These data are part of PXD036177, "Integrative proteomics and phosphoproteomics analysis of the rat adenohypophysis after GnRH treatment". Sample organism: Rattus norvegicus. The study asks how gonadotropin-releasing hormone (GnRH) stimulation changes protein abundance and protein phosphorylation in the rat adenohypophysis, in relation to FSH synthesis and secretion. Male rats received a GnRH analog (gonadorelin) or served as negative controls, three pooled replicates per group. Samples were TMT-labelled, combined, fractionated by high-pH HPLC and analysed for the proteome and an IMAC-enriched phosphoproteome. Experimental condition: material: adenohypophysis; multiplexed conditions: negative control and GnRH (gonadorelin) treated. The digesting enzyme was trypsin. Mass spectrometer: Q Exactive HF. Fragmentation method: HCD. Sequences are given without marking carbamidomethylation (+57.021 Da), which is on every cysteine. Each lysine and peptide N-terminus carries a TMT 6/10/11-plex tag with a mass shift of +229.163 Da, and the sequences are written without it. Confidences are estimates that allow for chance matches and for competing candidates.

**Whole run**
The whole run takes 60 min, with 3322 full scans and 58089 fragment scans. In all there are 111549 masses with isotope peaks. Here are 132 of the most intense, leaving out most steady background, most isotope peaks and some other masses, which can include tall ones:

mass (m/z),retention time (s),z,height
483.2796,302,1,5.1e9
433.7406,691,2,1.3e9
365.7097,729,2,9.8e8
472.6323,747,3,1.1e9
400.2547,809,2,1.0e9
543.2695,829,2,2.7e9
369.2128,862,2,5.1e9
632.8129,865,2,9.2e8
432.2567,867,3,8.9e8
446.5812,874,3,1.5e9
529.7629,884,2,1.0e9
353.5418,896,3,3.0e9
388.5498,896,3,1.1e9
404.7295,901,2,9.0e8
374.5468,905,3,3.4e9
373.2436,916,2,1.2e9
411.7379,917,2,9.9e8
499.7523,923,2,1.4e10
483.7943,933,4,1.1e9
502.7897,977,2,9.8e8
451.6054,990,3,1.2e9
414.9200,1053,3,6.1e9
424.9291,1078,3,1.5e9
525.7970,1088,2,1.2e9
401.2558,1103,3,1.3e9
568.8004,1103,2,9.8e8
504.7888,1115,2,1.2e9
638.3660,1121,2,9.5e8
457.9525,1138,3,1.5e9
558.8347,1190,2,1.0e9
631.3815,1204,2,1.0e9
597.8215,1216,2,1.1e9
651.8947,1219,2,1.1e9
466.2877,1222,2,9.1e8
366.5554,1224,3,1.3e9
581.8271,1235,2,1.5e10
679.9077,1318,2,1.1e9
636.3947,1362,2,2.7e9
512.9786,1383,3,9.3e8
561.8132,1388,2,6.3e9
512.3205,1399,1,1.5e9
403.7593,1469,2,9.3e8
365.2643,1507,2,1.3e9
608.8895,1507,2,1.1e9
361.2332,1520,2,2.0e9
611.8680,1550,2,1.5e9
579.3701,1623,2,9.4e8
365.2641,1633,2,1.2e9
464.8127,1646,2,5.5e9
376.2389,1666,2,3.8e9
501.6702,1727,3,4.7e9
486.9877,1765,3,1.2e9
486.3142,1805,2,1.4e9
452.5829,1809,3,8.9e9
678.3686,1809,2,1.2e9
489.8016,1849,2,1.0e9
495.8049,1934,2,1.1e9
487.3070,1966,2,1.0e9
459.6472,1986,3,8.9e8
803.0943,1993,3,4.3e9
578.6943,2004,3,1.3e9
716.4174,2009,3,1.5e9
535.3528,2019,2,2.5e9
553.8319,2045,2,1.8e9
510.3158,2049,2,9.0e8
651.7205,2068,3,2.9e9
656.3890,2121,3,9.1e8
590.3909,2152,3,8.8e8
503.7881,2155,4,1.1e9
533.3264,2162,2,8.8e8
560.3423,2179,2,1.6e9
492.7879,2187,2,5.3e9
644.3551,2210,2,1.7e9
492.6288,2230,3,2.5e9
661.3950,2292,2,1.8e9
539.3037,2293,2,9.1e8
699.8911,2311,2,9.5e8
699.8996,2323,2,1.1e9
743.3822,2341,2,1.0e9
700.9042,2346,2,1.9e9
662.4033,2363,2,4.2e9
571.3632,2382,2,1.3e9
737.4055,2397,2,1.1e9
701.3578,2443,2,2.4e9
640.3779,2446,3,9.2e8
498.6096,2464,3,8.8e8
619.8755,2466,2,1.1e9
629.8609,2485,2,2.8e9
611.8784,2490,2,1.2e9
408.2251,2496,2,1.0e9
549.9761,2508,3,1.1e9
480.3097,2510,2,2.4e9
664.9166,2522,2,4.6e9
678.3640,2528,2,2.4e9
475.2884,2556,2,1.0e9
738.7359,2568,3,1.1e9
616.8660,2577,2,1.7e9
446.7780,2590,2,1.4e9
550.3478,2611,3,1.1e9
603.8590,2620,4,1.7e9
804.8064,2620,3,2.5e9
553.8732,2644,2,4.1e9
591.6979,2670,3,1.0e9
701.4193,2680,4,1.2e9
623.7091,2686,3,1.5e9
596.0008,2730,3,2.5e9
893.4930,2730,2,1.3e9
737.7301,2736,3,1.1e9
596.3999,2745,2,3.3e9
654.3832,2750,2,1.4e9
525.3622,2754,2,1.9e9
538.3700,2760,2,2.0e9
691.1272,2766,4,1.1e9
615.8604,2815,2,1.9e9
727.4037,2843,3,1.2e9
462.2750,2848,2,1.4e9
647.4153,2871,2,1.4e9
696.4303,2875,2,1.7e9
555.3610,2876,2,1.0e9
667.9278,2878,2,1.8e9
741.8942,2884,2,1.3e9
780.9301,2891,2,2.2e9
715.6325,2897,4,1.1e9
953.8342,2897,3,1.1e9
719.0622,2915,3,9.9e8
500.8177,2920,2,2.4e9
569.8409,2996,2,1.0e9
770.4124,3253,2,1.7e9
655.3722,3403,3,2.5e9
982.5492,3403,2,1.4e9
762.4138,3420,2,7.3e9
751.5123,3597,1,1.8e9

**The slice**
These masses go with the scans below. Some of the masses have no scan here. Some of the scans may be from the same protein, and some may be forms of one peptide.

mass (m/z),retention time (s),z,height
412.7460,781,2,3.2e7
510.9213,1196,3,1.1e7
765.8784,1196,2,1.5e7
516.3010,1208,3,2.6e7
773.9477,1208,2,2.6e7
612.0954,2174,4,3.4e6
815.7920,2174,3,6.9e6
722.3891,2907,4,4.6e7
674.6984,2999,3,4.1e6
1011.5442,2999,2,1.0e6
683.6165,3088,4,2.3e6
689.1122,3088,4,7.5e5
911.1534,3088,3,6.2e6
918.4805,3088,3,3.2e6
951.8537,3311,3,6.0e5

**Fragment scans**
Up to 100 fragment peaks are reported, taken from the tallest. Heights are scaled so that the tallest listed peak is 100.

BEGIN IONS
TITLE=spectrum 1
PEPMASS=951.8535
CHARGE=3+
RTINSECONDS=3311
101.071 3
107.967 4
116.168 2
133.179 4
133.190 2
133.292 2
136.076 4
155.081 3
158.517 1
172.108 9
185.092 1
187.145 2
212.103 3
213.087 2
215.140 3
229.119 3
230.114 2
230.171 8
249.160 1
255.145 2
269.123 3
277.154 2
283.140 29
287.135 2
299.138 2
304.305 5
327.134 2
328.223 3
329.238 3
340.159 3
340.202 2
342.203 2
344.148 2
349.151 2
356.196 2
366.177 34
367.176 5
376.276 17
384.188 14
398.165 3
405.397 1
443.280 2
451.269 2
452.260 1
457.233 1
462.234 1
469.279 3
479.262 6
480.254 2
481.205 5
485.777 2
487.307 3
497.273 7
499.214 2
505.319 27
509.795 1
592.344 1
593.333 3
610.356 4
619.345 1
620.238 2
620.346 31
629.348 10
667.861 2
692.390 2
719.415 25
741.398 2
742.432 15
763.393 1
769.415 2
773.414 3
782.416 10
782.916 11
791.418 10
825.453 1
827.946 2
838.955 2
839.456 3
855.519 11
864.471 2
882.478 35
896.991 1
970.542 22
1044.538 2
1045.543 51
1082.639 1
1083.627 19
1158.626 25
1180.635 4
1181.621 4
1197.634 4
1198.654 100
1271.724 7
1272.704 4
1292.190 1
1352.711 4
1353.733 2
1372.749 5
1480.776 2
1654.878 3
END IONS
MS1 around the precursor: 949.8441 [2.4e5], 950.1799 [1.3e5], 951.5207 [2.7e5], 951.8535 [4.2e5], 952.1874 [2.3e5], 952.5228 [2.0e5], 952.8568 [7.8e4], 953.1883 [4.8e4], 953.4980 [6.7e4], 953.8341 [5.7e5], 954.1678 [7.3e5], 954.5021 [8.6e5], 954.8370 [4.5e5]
Labelled peaks: 376.276 is y1 | 505.319 is y2 | 620.346 is y3 | 719.415 is y4 | 882.478 is y5 | 1045.543 is y6 | 1158.626 is y7 | 1372.749 is y9 | 1654.878 is y12 | 827.946 is y12++ | 329.238 is b1 | 443.280 is b2 | 629.348 is b4 | 742.432 is b5 | 855.519 is b6 | 970.542 is b7 | 1083.627 is b8 | 1198.654 is b9 | 1480.776 is b12 | 487.307 is y2-H2O | 864.471 is y5-H2O | 1180.635 is b9-H2O | 1181.621 is b9-NH3 | 155.081 is int. PG | 185.092 is int. DP-CO | 187.145 is int. TL-CO | 212.103 is int. QT-H2O | 213.087 is int. DP | 215.140 is int. TL | 229.119 is int. LD | 230.114 is int. QT | 249.160 is int. IY-CO | 269.123 is int. GQT-H2O | 277.154 is int. IY | 283.140 is int. PGQ | 287.135 is int. GQT | 299.138 is int. YY-CO | 327.134 is int. YY | 328.223 is int. TLI | 342.203 is int. LLD | 344.148 is int. DLD | 384.188 is int. PGQT | 398.165 is int. DPGQ | 457.233 is int. LDLD | 497.273 is int. PGQTL | 610.356 is int. PGQTLI | 101.071 is imm(Q) | 136.076 is imm(Y) | 230.171 is cleaved tag
Peptide call: VNGELLDLDPGQTLIYYVDEK as its M+1 isotope
Reliability: 99%
From: Epithelial cell adhesion molecule (Epcam, O55159)

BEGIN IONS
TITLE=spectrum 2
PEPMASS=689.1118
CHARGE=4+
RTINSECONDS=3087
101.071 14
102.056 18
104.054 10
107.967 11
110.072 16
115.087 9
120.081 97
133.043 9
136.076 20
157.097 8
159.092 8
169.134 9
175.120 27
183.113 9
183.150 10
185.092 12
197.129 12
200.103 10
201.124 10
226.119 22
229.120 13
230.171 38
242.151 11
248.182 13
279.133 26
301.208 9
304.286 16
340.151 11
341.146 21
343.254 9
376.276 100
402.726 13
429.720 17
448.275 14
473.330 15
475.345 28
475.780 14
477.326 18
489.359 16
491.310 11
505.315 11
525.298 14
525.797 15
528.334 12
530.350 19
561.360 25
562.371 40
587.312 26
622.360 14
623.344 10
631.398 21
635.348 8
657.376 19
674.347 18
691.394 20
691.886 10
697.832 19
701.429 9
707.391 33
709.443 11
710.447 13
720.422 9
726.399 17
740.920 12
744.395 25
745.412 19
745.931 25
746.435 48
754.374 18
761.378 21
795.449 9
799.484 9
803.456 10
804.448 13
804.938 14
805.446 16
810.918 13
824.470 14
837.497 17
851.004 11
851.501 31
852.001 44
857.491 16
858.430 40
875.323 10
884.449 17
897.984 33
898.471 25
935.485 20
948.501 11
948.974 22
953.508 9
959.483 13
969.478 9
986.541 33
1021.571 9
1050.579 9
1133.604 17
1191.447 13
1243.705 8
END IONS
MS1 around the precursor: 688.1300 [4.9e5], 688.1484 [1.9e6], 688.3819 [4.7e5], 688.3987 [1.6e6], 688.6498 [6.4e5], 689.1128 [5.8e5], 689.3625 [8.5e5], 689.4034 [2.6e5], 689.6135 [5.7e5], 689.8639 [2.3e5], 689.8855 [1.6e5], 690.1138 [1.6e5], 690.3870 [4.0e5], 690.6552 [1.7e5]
Labelled peaks: 175.120 is y1 | 587.312 is y5 | 674.347 is y6 | 761.378 is y7 | 858.430 is y8 | 429.720 is y8++ | 959.483 is y9 | 697.832 is y13++ | 754.374 is y14++ | 810.918 is y15++ | 884.449 is y16++ | 948.974 is y17++ | 343.254 is b1 | 528.334 is b3 | 657.376 is b4 | 857.491 is b6 | 986.541 is b7 | 1133.604 is b8 | 726.399 is b5-H2O | 101.071 is imm(Q) | 102.056 is imm(E) | 120.081 is imm(F) | 230.171 is cleaved tag
Peptide call: IGQESLEFILVQADTPSSPSIDR with a sodium ion in place of a proton (+21.982 Da); the site is not settled
Reliability: 90%
From: Neural cell adhesion molecule 1 (Ncam1, P13596)

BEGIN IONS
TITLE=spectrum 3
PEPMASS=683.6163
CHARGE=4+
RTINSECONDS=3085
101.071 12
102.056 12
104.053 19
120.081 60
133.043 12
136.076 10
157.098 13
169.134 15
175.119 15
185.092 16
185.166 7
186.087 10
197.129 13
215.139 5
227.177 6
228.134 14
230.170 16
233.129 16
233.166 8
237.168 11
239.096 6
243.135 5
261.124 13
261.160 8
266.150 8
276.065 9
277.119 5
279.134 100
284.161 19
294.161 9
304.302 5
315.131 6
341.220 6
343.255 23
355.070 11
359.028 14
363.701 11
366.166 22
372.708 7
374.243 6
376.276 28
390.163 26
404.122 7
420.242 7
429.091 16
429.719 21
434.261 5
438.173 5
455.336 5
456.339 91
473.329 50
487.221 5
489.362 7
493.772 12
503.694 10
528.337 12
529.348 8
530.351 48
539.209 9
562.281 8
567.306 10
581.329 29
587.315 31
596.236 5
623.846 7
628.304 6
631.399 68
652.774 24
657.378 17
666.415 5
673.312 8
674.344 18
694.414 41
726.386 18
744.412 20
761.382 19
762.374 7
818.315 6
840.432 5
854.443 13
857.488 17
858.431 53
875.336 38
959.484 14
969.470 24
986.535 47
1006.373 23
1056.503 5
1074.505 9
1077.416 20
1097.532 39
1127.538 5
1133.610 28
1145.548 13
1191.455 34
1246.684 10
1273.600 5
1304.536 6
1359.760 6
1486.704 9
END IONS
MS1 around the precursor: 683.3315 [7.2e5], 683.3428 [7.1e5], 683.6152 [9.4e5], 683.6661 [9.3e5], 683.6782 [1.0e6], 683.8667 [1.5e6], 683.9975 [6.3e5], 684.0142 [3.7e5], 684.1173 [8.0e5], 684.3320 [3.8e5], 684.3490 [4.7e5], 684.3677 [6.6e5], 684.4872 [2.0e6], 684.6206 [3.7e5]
Relative to scan 2, the neutral mass is about 21.98 Da lighter. Recurring here: scan 2's b8, y1, y5, y6, y7, y8, y8++ and y9.
Labelled peaks: 175.119 is y1 | 587.315 is y5 | 294.161 is y5++ | 674.344 is y6 | 761.382 is y7 | 858.431 is y8 | 429.719 is y8++ | 959.484 is y9 | 1074.505 is y10 | 1145.548 is y11 | 1273.600 is y12 | 343.255 is b1 | 528.337 is b3 | 657.378 is b4 | 744.412 is b5 | 857.488 is b6 | 986.535 is b7 | 1133.610 is b8 | 1246.684 is b9 | 1359.760 is b10 | 840.432 is y8-H2O | 1056.503 is y10-H2O | 1127.538 is y11-H2O | 628.304 is y12-H2O++ | 726.386 is b5-H2O | 315.131 is int. GQE | 341.220 is int. LVQ | 374.243 is int. FIL | 101.071 is imm(Q) | 102.056 is imm(E) | 120.081 is imm(F) | 230.170 is cleaved tag
Peptide call: IGQESLEFILVQADTPSSPSIDR
Reliability: 99%
From: Neural cell adhesion molecule 1 (Ncam1, P13596)

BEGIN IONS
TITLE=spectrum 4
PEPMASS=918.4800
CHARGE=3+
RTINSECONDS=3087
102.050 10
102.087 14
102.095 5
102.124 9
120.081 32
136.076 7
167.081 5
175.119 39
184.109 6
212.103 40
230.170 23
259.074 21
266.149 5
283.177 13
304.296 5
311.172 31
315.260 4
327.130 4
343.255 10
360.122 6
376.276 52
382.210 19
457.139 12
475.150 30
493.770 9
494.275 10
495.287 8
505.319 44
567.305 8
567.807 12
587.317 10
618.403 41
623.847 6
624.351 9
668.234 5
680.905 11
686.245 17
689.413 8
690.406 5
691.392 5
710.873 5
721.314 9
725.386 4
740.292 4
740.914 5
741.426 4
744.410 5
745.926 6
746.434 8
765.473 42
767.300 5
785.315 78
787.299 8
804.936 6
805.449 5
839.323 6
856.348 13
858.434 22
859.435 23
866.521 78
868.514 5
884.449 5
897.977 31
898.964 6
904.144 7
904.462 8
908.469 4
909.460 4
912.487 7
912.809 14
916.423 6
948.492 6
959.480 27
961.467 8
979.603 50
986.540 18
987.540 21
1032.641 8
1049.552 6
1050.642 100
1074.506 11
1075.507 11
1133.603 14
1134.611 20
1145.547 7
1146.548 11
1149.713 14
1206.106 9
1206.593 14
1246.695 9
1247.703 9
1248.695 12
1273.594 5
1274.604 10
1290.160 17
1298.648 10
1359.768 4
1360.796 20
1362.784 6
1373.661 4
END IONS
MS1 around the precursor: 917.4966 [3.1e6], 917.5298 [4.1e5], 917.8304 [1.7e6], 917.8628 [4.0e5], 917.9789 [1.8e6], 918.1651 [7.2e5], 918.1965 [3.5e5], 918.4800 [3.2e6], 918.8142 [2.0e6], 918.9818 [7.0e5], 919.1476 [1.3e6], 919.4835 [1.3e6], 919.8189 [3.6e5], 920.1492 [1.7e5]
The same neutral mass and time as scan 2, whose b7, b8, y5, y8, y9 and y16++ recur. So it is probably the same peptide, although on its own this scan gives no match.
Labelled peaks: none made
Peptide call: not identified

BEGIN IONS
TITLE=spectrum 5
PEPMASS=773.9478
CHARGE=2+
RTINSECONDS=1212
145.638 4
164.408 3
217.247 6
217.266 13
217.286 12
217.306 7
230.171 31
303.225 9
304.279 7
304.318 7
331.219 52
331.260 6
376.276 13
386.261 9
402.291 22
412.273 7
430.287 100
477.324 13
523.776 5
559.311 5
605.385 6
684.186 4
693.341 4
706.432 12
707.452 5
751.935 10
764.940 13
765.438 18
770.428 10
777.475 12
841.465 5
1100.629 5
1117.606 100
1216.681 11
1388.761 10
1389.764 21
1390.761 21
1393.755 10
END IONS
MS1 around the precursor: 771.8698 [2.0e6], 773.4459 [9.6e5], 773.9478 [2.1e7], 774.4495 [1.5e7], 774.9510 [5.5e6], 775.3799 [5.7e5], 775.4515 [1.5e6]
Labelled peaks: 376.276 is y1 | 477.324 is y2 | 605.385 is y3 | 706.432 is y4 | 777.475 is y5 | 1117.606 is y8 | 559.311 is y8++ | 1216.681 is y9 | 331.219 is b1 | 430.287 is b2 | 770.428 is b5 | 841.465 is b6 | 412.273 is b2-H2O | 303.225 is a1 | 402.291 is a2 | 764.940 is p-H2O++ | 765.438 is p-NH3++ | 230.171 is cleaved tag
Peptide call: TVPNEATQTK
Reliability: 99%
From: Neural cell adhesion molecule 1 (Ncam1, P13596)

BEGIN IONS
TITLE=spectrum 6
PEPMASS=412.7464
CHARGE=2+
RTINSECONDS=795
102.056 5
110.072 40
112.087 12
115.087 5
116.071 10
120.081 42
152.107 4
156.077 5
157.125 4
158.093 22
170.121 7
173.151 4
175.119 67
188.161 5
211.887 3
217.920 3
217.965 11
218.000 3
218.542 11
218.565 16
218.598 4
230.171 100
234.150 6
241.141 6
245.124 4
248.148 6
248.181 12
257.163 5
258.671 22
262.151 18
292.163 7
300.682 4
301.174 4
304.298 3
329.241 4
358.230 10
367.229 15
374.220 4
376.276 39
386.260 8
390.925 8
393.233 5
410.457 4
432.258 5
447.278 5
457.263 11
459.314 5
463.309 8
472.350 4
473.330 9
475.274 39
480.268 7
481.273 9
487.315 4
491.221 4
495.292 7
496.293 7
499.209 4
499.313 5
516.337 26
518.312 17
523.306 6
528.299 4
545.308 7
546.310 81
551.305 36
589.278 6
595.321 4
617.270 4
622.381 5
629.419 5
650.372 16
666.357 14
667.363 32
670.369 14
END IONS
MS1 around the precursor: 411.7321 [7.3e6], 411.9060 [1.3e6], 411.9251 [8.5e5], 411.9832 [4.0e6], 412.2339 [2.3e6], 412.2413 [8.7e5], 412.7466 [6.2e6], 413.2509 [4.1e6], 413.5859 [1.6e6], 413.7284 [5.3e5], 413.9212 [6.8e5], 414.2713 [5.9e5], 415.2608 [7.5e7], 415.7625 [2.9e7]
Labelled peaks: none made
Peptide call: unknown

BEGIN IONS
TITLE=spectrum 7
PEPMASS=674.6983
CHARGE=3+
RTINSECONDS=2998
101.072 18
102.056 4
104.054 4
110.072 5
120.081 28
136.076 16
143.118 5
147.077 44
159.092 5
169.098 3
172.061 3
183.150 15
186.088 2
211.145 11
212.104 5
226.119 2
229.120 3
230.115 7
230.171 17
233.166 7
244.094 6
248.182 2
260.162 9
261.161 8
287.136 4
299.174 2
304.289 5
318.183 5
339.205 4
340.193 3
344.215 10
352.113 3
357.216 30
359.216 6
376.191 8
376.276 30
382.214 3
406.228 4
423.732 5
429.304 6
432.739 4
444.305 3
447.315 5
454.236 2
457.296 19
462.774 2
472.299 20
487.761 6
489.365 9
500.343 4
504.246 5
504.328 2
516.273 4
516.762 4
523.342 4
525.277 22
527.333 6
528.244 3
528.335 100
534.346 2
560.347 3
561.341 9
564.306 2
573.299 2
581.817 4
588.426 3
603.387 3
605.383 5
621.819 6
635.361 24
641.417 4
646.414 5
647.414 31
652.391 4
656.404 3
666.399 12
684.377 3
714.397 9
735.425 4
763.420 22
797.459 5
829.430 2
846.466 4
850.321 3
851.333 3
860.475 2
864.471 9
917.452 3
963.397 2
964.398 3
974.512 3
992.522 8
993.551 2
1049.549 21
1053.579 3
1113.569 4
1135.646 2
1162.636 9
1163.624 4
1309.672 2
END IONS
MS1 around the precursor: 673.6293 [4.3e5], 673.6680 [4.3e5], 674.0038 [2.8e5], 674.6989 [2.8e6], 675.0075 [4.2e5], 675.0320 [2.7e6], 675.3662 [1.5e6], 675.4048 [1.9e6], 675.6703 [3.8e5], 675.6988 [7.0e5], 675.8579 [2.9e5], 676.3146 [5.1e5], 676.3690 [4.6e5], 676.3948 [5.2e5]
Labelled peaks: 147.077 is y1 | 260.162 is y2 | 357.216 is y3 | 359.216 is b1 | 472.299 is b2 | 635.361 is b3 | 763.420 is b4 | 864.471 is b5 | 992.522 is b6 | 1049.549 is b7 | 1162.636 is b8 | 339.205 is y3-H2O | 340.193 is y3-NH3 | 846.466 is b5-H2O | 974.512 is b6-H2O | 444.305 is a2 | 735.425 is a4 | 287.136 is int. TQG | 299.174 is int. QGI | 318.183 is int. GIF | 376.191 is int. FLD | 504.246 is int. FLDQ | 101.072 is imm(Q) | 102.056 is imm(E) | 120.081 is imm(F) | 136.076 is imm(Y) | 230.171 is cleaved tag
Peptide call: EIYQTQGIFLDQPLQ
Reliability: 99%
From: DDHD domain containing 2 (Ddhd2, D3ZJ91)

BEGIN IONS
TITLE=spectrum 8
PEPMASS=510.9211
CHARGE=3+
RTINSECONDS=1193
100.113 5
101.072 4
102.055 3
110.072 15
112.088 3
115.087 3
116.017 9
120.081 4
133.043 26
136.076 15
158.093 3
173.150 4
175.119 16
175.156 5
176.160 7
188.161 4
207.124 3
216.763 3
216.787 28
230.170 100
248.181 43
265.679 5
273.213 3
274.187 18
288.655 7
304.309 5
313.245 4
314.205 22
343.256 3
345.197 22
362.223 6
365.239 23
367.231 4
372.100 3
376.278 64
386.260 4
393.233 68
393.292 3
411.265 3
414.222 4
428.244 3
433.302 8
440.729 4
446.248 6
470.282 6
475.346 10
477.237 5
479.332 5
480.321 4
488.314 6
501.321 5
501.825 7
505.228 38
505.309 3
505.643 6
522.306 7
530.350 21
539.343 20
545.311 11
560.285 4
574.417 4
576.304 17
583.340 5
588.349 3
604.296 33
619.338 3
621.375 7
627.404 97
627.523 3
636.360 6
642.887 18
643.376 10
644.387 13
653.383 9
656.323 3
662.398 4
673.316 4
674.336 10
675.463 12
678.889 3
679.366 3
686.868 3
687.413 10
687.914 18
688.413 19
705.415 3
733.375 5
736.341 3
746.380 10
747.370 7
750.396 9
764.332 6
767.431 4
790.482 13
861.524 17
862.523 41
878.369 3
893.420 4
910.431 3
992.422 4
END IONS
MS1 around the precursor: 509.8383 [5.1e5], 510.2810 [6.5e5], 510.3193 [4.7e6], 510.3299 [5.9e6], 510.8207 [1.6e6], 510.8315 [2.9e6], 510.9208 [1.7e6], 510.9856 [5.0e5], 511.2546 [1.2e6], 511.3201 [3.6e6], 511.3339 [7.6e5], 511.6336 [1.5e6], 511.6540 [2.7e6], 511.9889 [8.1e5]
Labelled peaks: 376.278 is y1 | 539.343 is y2 | 653.383 is y3 | 767.431 is y4 | 345.197 is b1 | 505.228 is b2 | 604.296 is b3 | 764.332 is b4 | 878.369 is b5 | 992.422 is b6 | 522.306 is y2-NH3 | 636.360 is y3-NH3 | 750.396 is y4-NH3 | 910.431 is y5-NH3 | 477.237 is a2 | 576.304 is a3 | 133.043 is imm(C(cam)) | 136.076 is imm(Y) | 230.170 is cleaved tag
Peptide call: DCVCNNYK
Reliability: 99%
From: Epithelial cell adhesion molecule (Epcam, O55159)

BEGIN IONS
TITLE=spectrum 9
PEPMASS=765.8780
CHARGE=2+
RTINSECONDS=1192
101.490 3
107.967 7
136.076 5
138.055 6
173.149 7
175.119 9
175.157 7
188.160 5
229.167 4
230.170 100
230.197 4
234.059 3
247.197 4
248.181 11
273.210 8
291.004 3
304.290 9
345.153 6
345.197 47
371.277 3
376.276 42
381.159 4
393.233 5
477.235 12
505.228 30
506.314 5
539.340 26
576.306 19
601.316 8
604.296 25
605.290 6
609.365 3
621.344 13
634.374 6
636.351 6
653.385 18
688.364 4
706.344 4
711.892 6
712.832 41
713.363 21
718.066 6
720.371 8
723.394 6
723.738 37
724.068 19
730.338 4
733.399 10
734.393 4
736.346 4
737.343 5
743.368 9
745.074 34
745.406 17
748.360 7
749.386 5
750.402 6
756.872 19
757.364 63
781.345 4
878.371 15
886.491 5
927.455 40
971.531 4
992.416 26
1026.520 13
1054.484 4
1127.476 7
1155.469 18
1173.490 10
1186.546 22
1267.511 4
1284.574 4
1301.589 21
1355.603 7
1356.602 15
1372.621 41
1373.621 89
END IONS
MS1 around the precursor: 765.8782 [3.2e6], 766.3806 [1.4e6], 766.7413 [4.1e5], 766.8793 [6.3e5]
The same neutral mass as scan 8, at another charge and at about the same time. Shared peaks include that scan's b1, b2, b3, b5, b6, y1, y2 and y3.
Labelled peaks: 376.276 is y1 | 539.340 is y2 | 653.385 is y3 | 927.455 is y5 | 1026.520 is y6 | 1186.546 is y7 | 345.197 is b1 | 505.228 is b2 | 604.296 is b3 | 878.371 is b5 | 992.416 is b6 | 1155.469 is b7 | 636.351 is y3-NH3 | 750.402 is y4-NH3 | 477.235 is a2 | 576.306 is a3 | 1127.476 is a7 | 756.872 is p-H2O++ | 757.364 is p-NH3++ | 136.076 is imm(Y) | 230.170 is cleaved tag
Peptide call: DCVCNNYK
Reliability: 99%
From: Epithelial cell adhesion molecule (Epcam, O55159)

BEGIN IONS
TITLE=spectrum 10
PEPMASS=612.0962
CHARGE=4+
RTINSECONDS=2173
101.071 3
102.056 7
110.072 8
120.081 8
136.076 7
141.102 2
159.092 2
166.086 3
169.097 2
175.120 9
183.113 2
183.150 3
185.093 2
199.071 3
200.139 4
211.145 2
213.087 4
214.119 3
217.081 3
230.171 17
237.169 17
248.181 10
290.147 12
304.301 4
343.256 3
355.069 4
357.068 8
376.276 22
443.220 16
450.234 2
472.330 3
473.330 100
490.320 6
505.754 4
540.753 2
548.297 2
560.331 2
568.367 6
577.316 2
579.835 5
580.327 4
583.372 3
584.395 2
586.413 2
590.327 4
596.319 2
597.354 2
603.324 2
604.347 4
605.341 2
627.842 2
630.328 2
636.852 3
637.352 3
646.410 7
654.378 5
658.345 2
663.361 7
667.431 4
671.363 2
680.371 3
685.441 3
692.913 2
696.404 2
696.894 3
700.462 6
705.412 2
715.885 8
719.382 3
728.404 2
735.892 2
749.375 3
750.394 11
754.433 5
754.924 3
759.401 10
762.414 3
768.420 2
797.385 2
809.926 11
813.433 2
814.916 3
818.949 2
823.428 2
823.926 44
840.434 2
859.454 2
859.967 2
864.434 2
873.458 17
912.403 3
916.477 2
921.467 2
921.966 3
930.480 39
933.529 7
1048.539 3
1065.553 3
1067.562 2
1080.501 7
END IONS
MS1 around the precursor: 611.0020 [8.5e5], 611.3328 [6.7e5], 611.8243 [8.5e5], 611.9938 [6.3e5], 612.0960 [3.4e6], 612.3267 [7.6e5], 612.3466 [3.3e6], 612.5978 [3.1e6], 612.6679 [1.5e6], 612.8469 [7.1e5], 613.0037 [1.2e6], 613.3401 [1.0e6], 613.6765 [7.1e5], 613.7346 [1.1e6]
Labelled peaks: 376.276 is y1 | 473.330 is y2 | 237.169 is y2++ | 586.413 is y3 | 700.462 is y4 | 560.331 is b4 | 636.852 is b10++ | 680.371 is b11++ | 715.885 is b12++ | 759.401 is b13++ | 823.926 is b14++ | 873.458 is b15++ | 930.480 is b16++ | 627.842 is b10-H2O++ | 671.363 is b11-H2O++ | 750.394 is b13-H2O++ | 814.916 is b14-H2O++ | 921.467 is b16-H2O++ | 921.966 is b16-NH3++ | 183.150 is int. IP-CO | 199.071 is int. SE-H2O | 211.145 is int. IP | 214.119 is int. VN | 217.081 is int. SE | 102.056 is imm(E) | 230.171 is cleaved tag | 637.352 is b10++ 13C
Peptide call: SSVGINRPTMSASEVNIPK
Reliability: 99%
From: DDHD domain containing 2 (Ddhd2, D3ZJ91)

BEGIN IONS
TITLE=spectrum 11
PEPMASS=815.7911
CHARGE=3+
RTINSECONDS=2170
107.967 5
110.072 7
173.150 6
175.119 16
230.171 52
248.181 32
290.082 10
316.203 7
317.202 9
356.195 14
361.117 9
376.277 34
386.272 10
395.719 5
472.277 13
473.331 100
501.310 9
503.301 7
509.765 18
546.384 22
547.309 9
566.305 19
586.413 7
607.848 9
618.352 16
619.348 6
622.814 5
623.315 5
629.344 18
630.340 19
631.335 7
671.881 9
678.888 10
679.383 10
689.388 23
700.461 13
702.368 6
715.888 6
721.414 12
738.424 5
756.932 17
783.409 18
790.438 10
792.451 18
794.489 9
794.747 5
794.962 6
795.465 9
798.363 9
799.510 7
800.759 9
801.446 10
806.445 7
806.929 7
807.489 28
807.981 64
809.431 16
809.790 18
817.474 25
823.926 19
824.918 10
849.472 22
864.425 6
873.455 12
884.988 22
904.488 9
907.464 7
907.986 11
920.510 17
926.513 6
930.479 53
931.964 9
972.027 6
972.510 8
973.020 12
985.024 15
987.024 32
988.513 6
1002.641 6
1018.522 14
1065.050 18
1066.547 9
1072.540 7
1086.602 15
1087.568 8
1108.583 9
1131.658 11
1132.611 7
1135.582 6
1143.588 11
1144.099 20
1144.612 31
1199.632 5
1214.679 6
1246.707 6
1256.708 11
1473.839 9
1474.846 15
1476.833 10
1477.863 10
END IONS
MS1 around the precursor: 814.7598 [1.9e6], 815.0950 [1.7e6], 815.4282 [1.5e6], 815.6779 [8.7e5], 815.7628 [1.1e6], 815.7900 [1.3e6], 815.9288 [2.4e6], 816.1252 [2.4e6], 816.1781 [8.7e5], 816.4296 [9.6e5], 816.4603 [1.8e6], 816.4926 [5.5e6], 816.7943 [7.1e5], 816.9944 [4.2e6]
The same neutral mass as scan 10, in a different charge state and at about the same time. The peaks in common include scan 10's b12++, b14++, b15++, b16++, y1, y2, y3 and y4.
Labelled peaks: 376.277 is y1 | 473.331 is y2 | 586.413 is y3 | 700.461 is y4 | 799.510 is y5 | 972.027 is y16++ | 317.202 is b1 | 503.301 is b3 | 472.277 is b7++ | 715.888 is b12++ | 823.926 is b14++ | 873.455 is b15++ | 930.479 is b16++ | 987.024 is b17++ | 926.513 is b7-NH3 | 809.790 is p-H2O+++ | 230.171 is cleaved tag
Peptide call: SSVGINRPTMSASEVNIPK
Reliability: 99%
From: DDHD domain containing 2 (Ddhd2, D3ZJ91)

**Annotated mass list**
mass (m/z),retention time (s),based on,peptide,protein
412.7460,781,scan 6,unknown,-
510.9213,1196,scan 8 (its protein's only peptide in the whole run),DCVCNNYK,Epcam (rests on one peptide)
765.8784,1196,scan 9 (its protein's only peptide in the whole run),DCVCNNYK,Epcam (rests on one peptide)
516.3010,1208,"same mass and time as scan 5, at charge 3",TVPNEATQTK,Ncam1
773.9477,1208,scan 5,TVPNEATQTK,Ncam1
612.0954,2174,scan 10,SSVGINRPTMSASEVNIPK,Ddhd2
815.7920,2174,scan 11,SSVGINRPTMSASEVNIPK,Ddhd2
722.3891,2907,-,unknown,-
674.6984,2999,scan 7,EIYQTQGIFLDQPLQ,Ddhd2
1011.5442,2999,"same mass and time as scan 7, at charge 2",EIYQTQGIFLDQPLQ,Ddhd2
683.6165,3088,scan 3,IGQESLEFILVQADTPSSPSIDR,Ncam1
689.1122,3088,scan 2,"IGQESLEFILVQADTPSSPSIDR and a sodium ion in place of a proton (+21.982 Da), position not fixed by the fragments",Ncam1
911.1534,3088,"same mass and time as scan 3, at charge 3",IGQESLEFILVQADTPSSPSIDR,Ncam1
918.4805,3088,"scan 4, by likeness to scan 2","IGQESLEFILVQADTPSSPSIDR, carrying a sodium ion in place of a proton (+21.982 Da) at an undetermined site",Ncam1
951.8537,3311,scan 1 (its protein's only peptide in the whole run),VNGELLDLDPGQTLIYYVDEK as its M+1 isotope,Epcam (rests on one peptide)

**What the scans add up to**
- Scans 1, 8 and 9: 2 peptides of Epithelial cell adhesion molecule (Epcam, O55159). These scans cover residues 26-33 and 236-256 of its 315 residues.
- Scans 2, 3 and 5: 2 peptides of Neural cell adhesion molecule 1 (Ncam1, P13596). These scans cover residues 496-518 and 843-852 of its 858 residues.
- Scans 7, 10 and 11: 2 peptides of DDHD domain containing 2 (Ddhd2, D3ZJ91). These scans cover residues 446-464 and 685-699 of its 699 residues.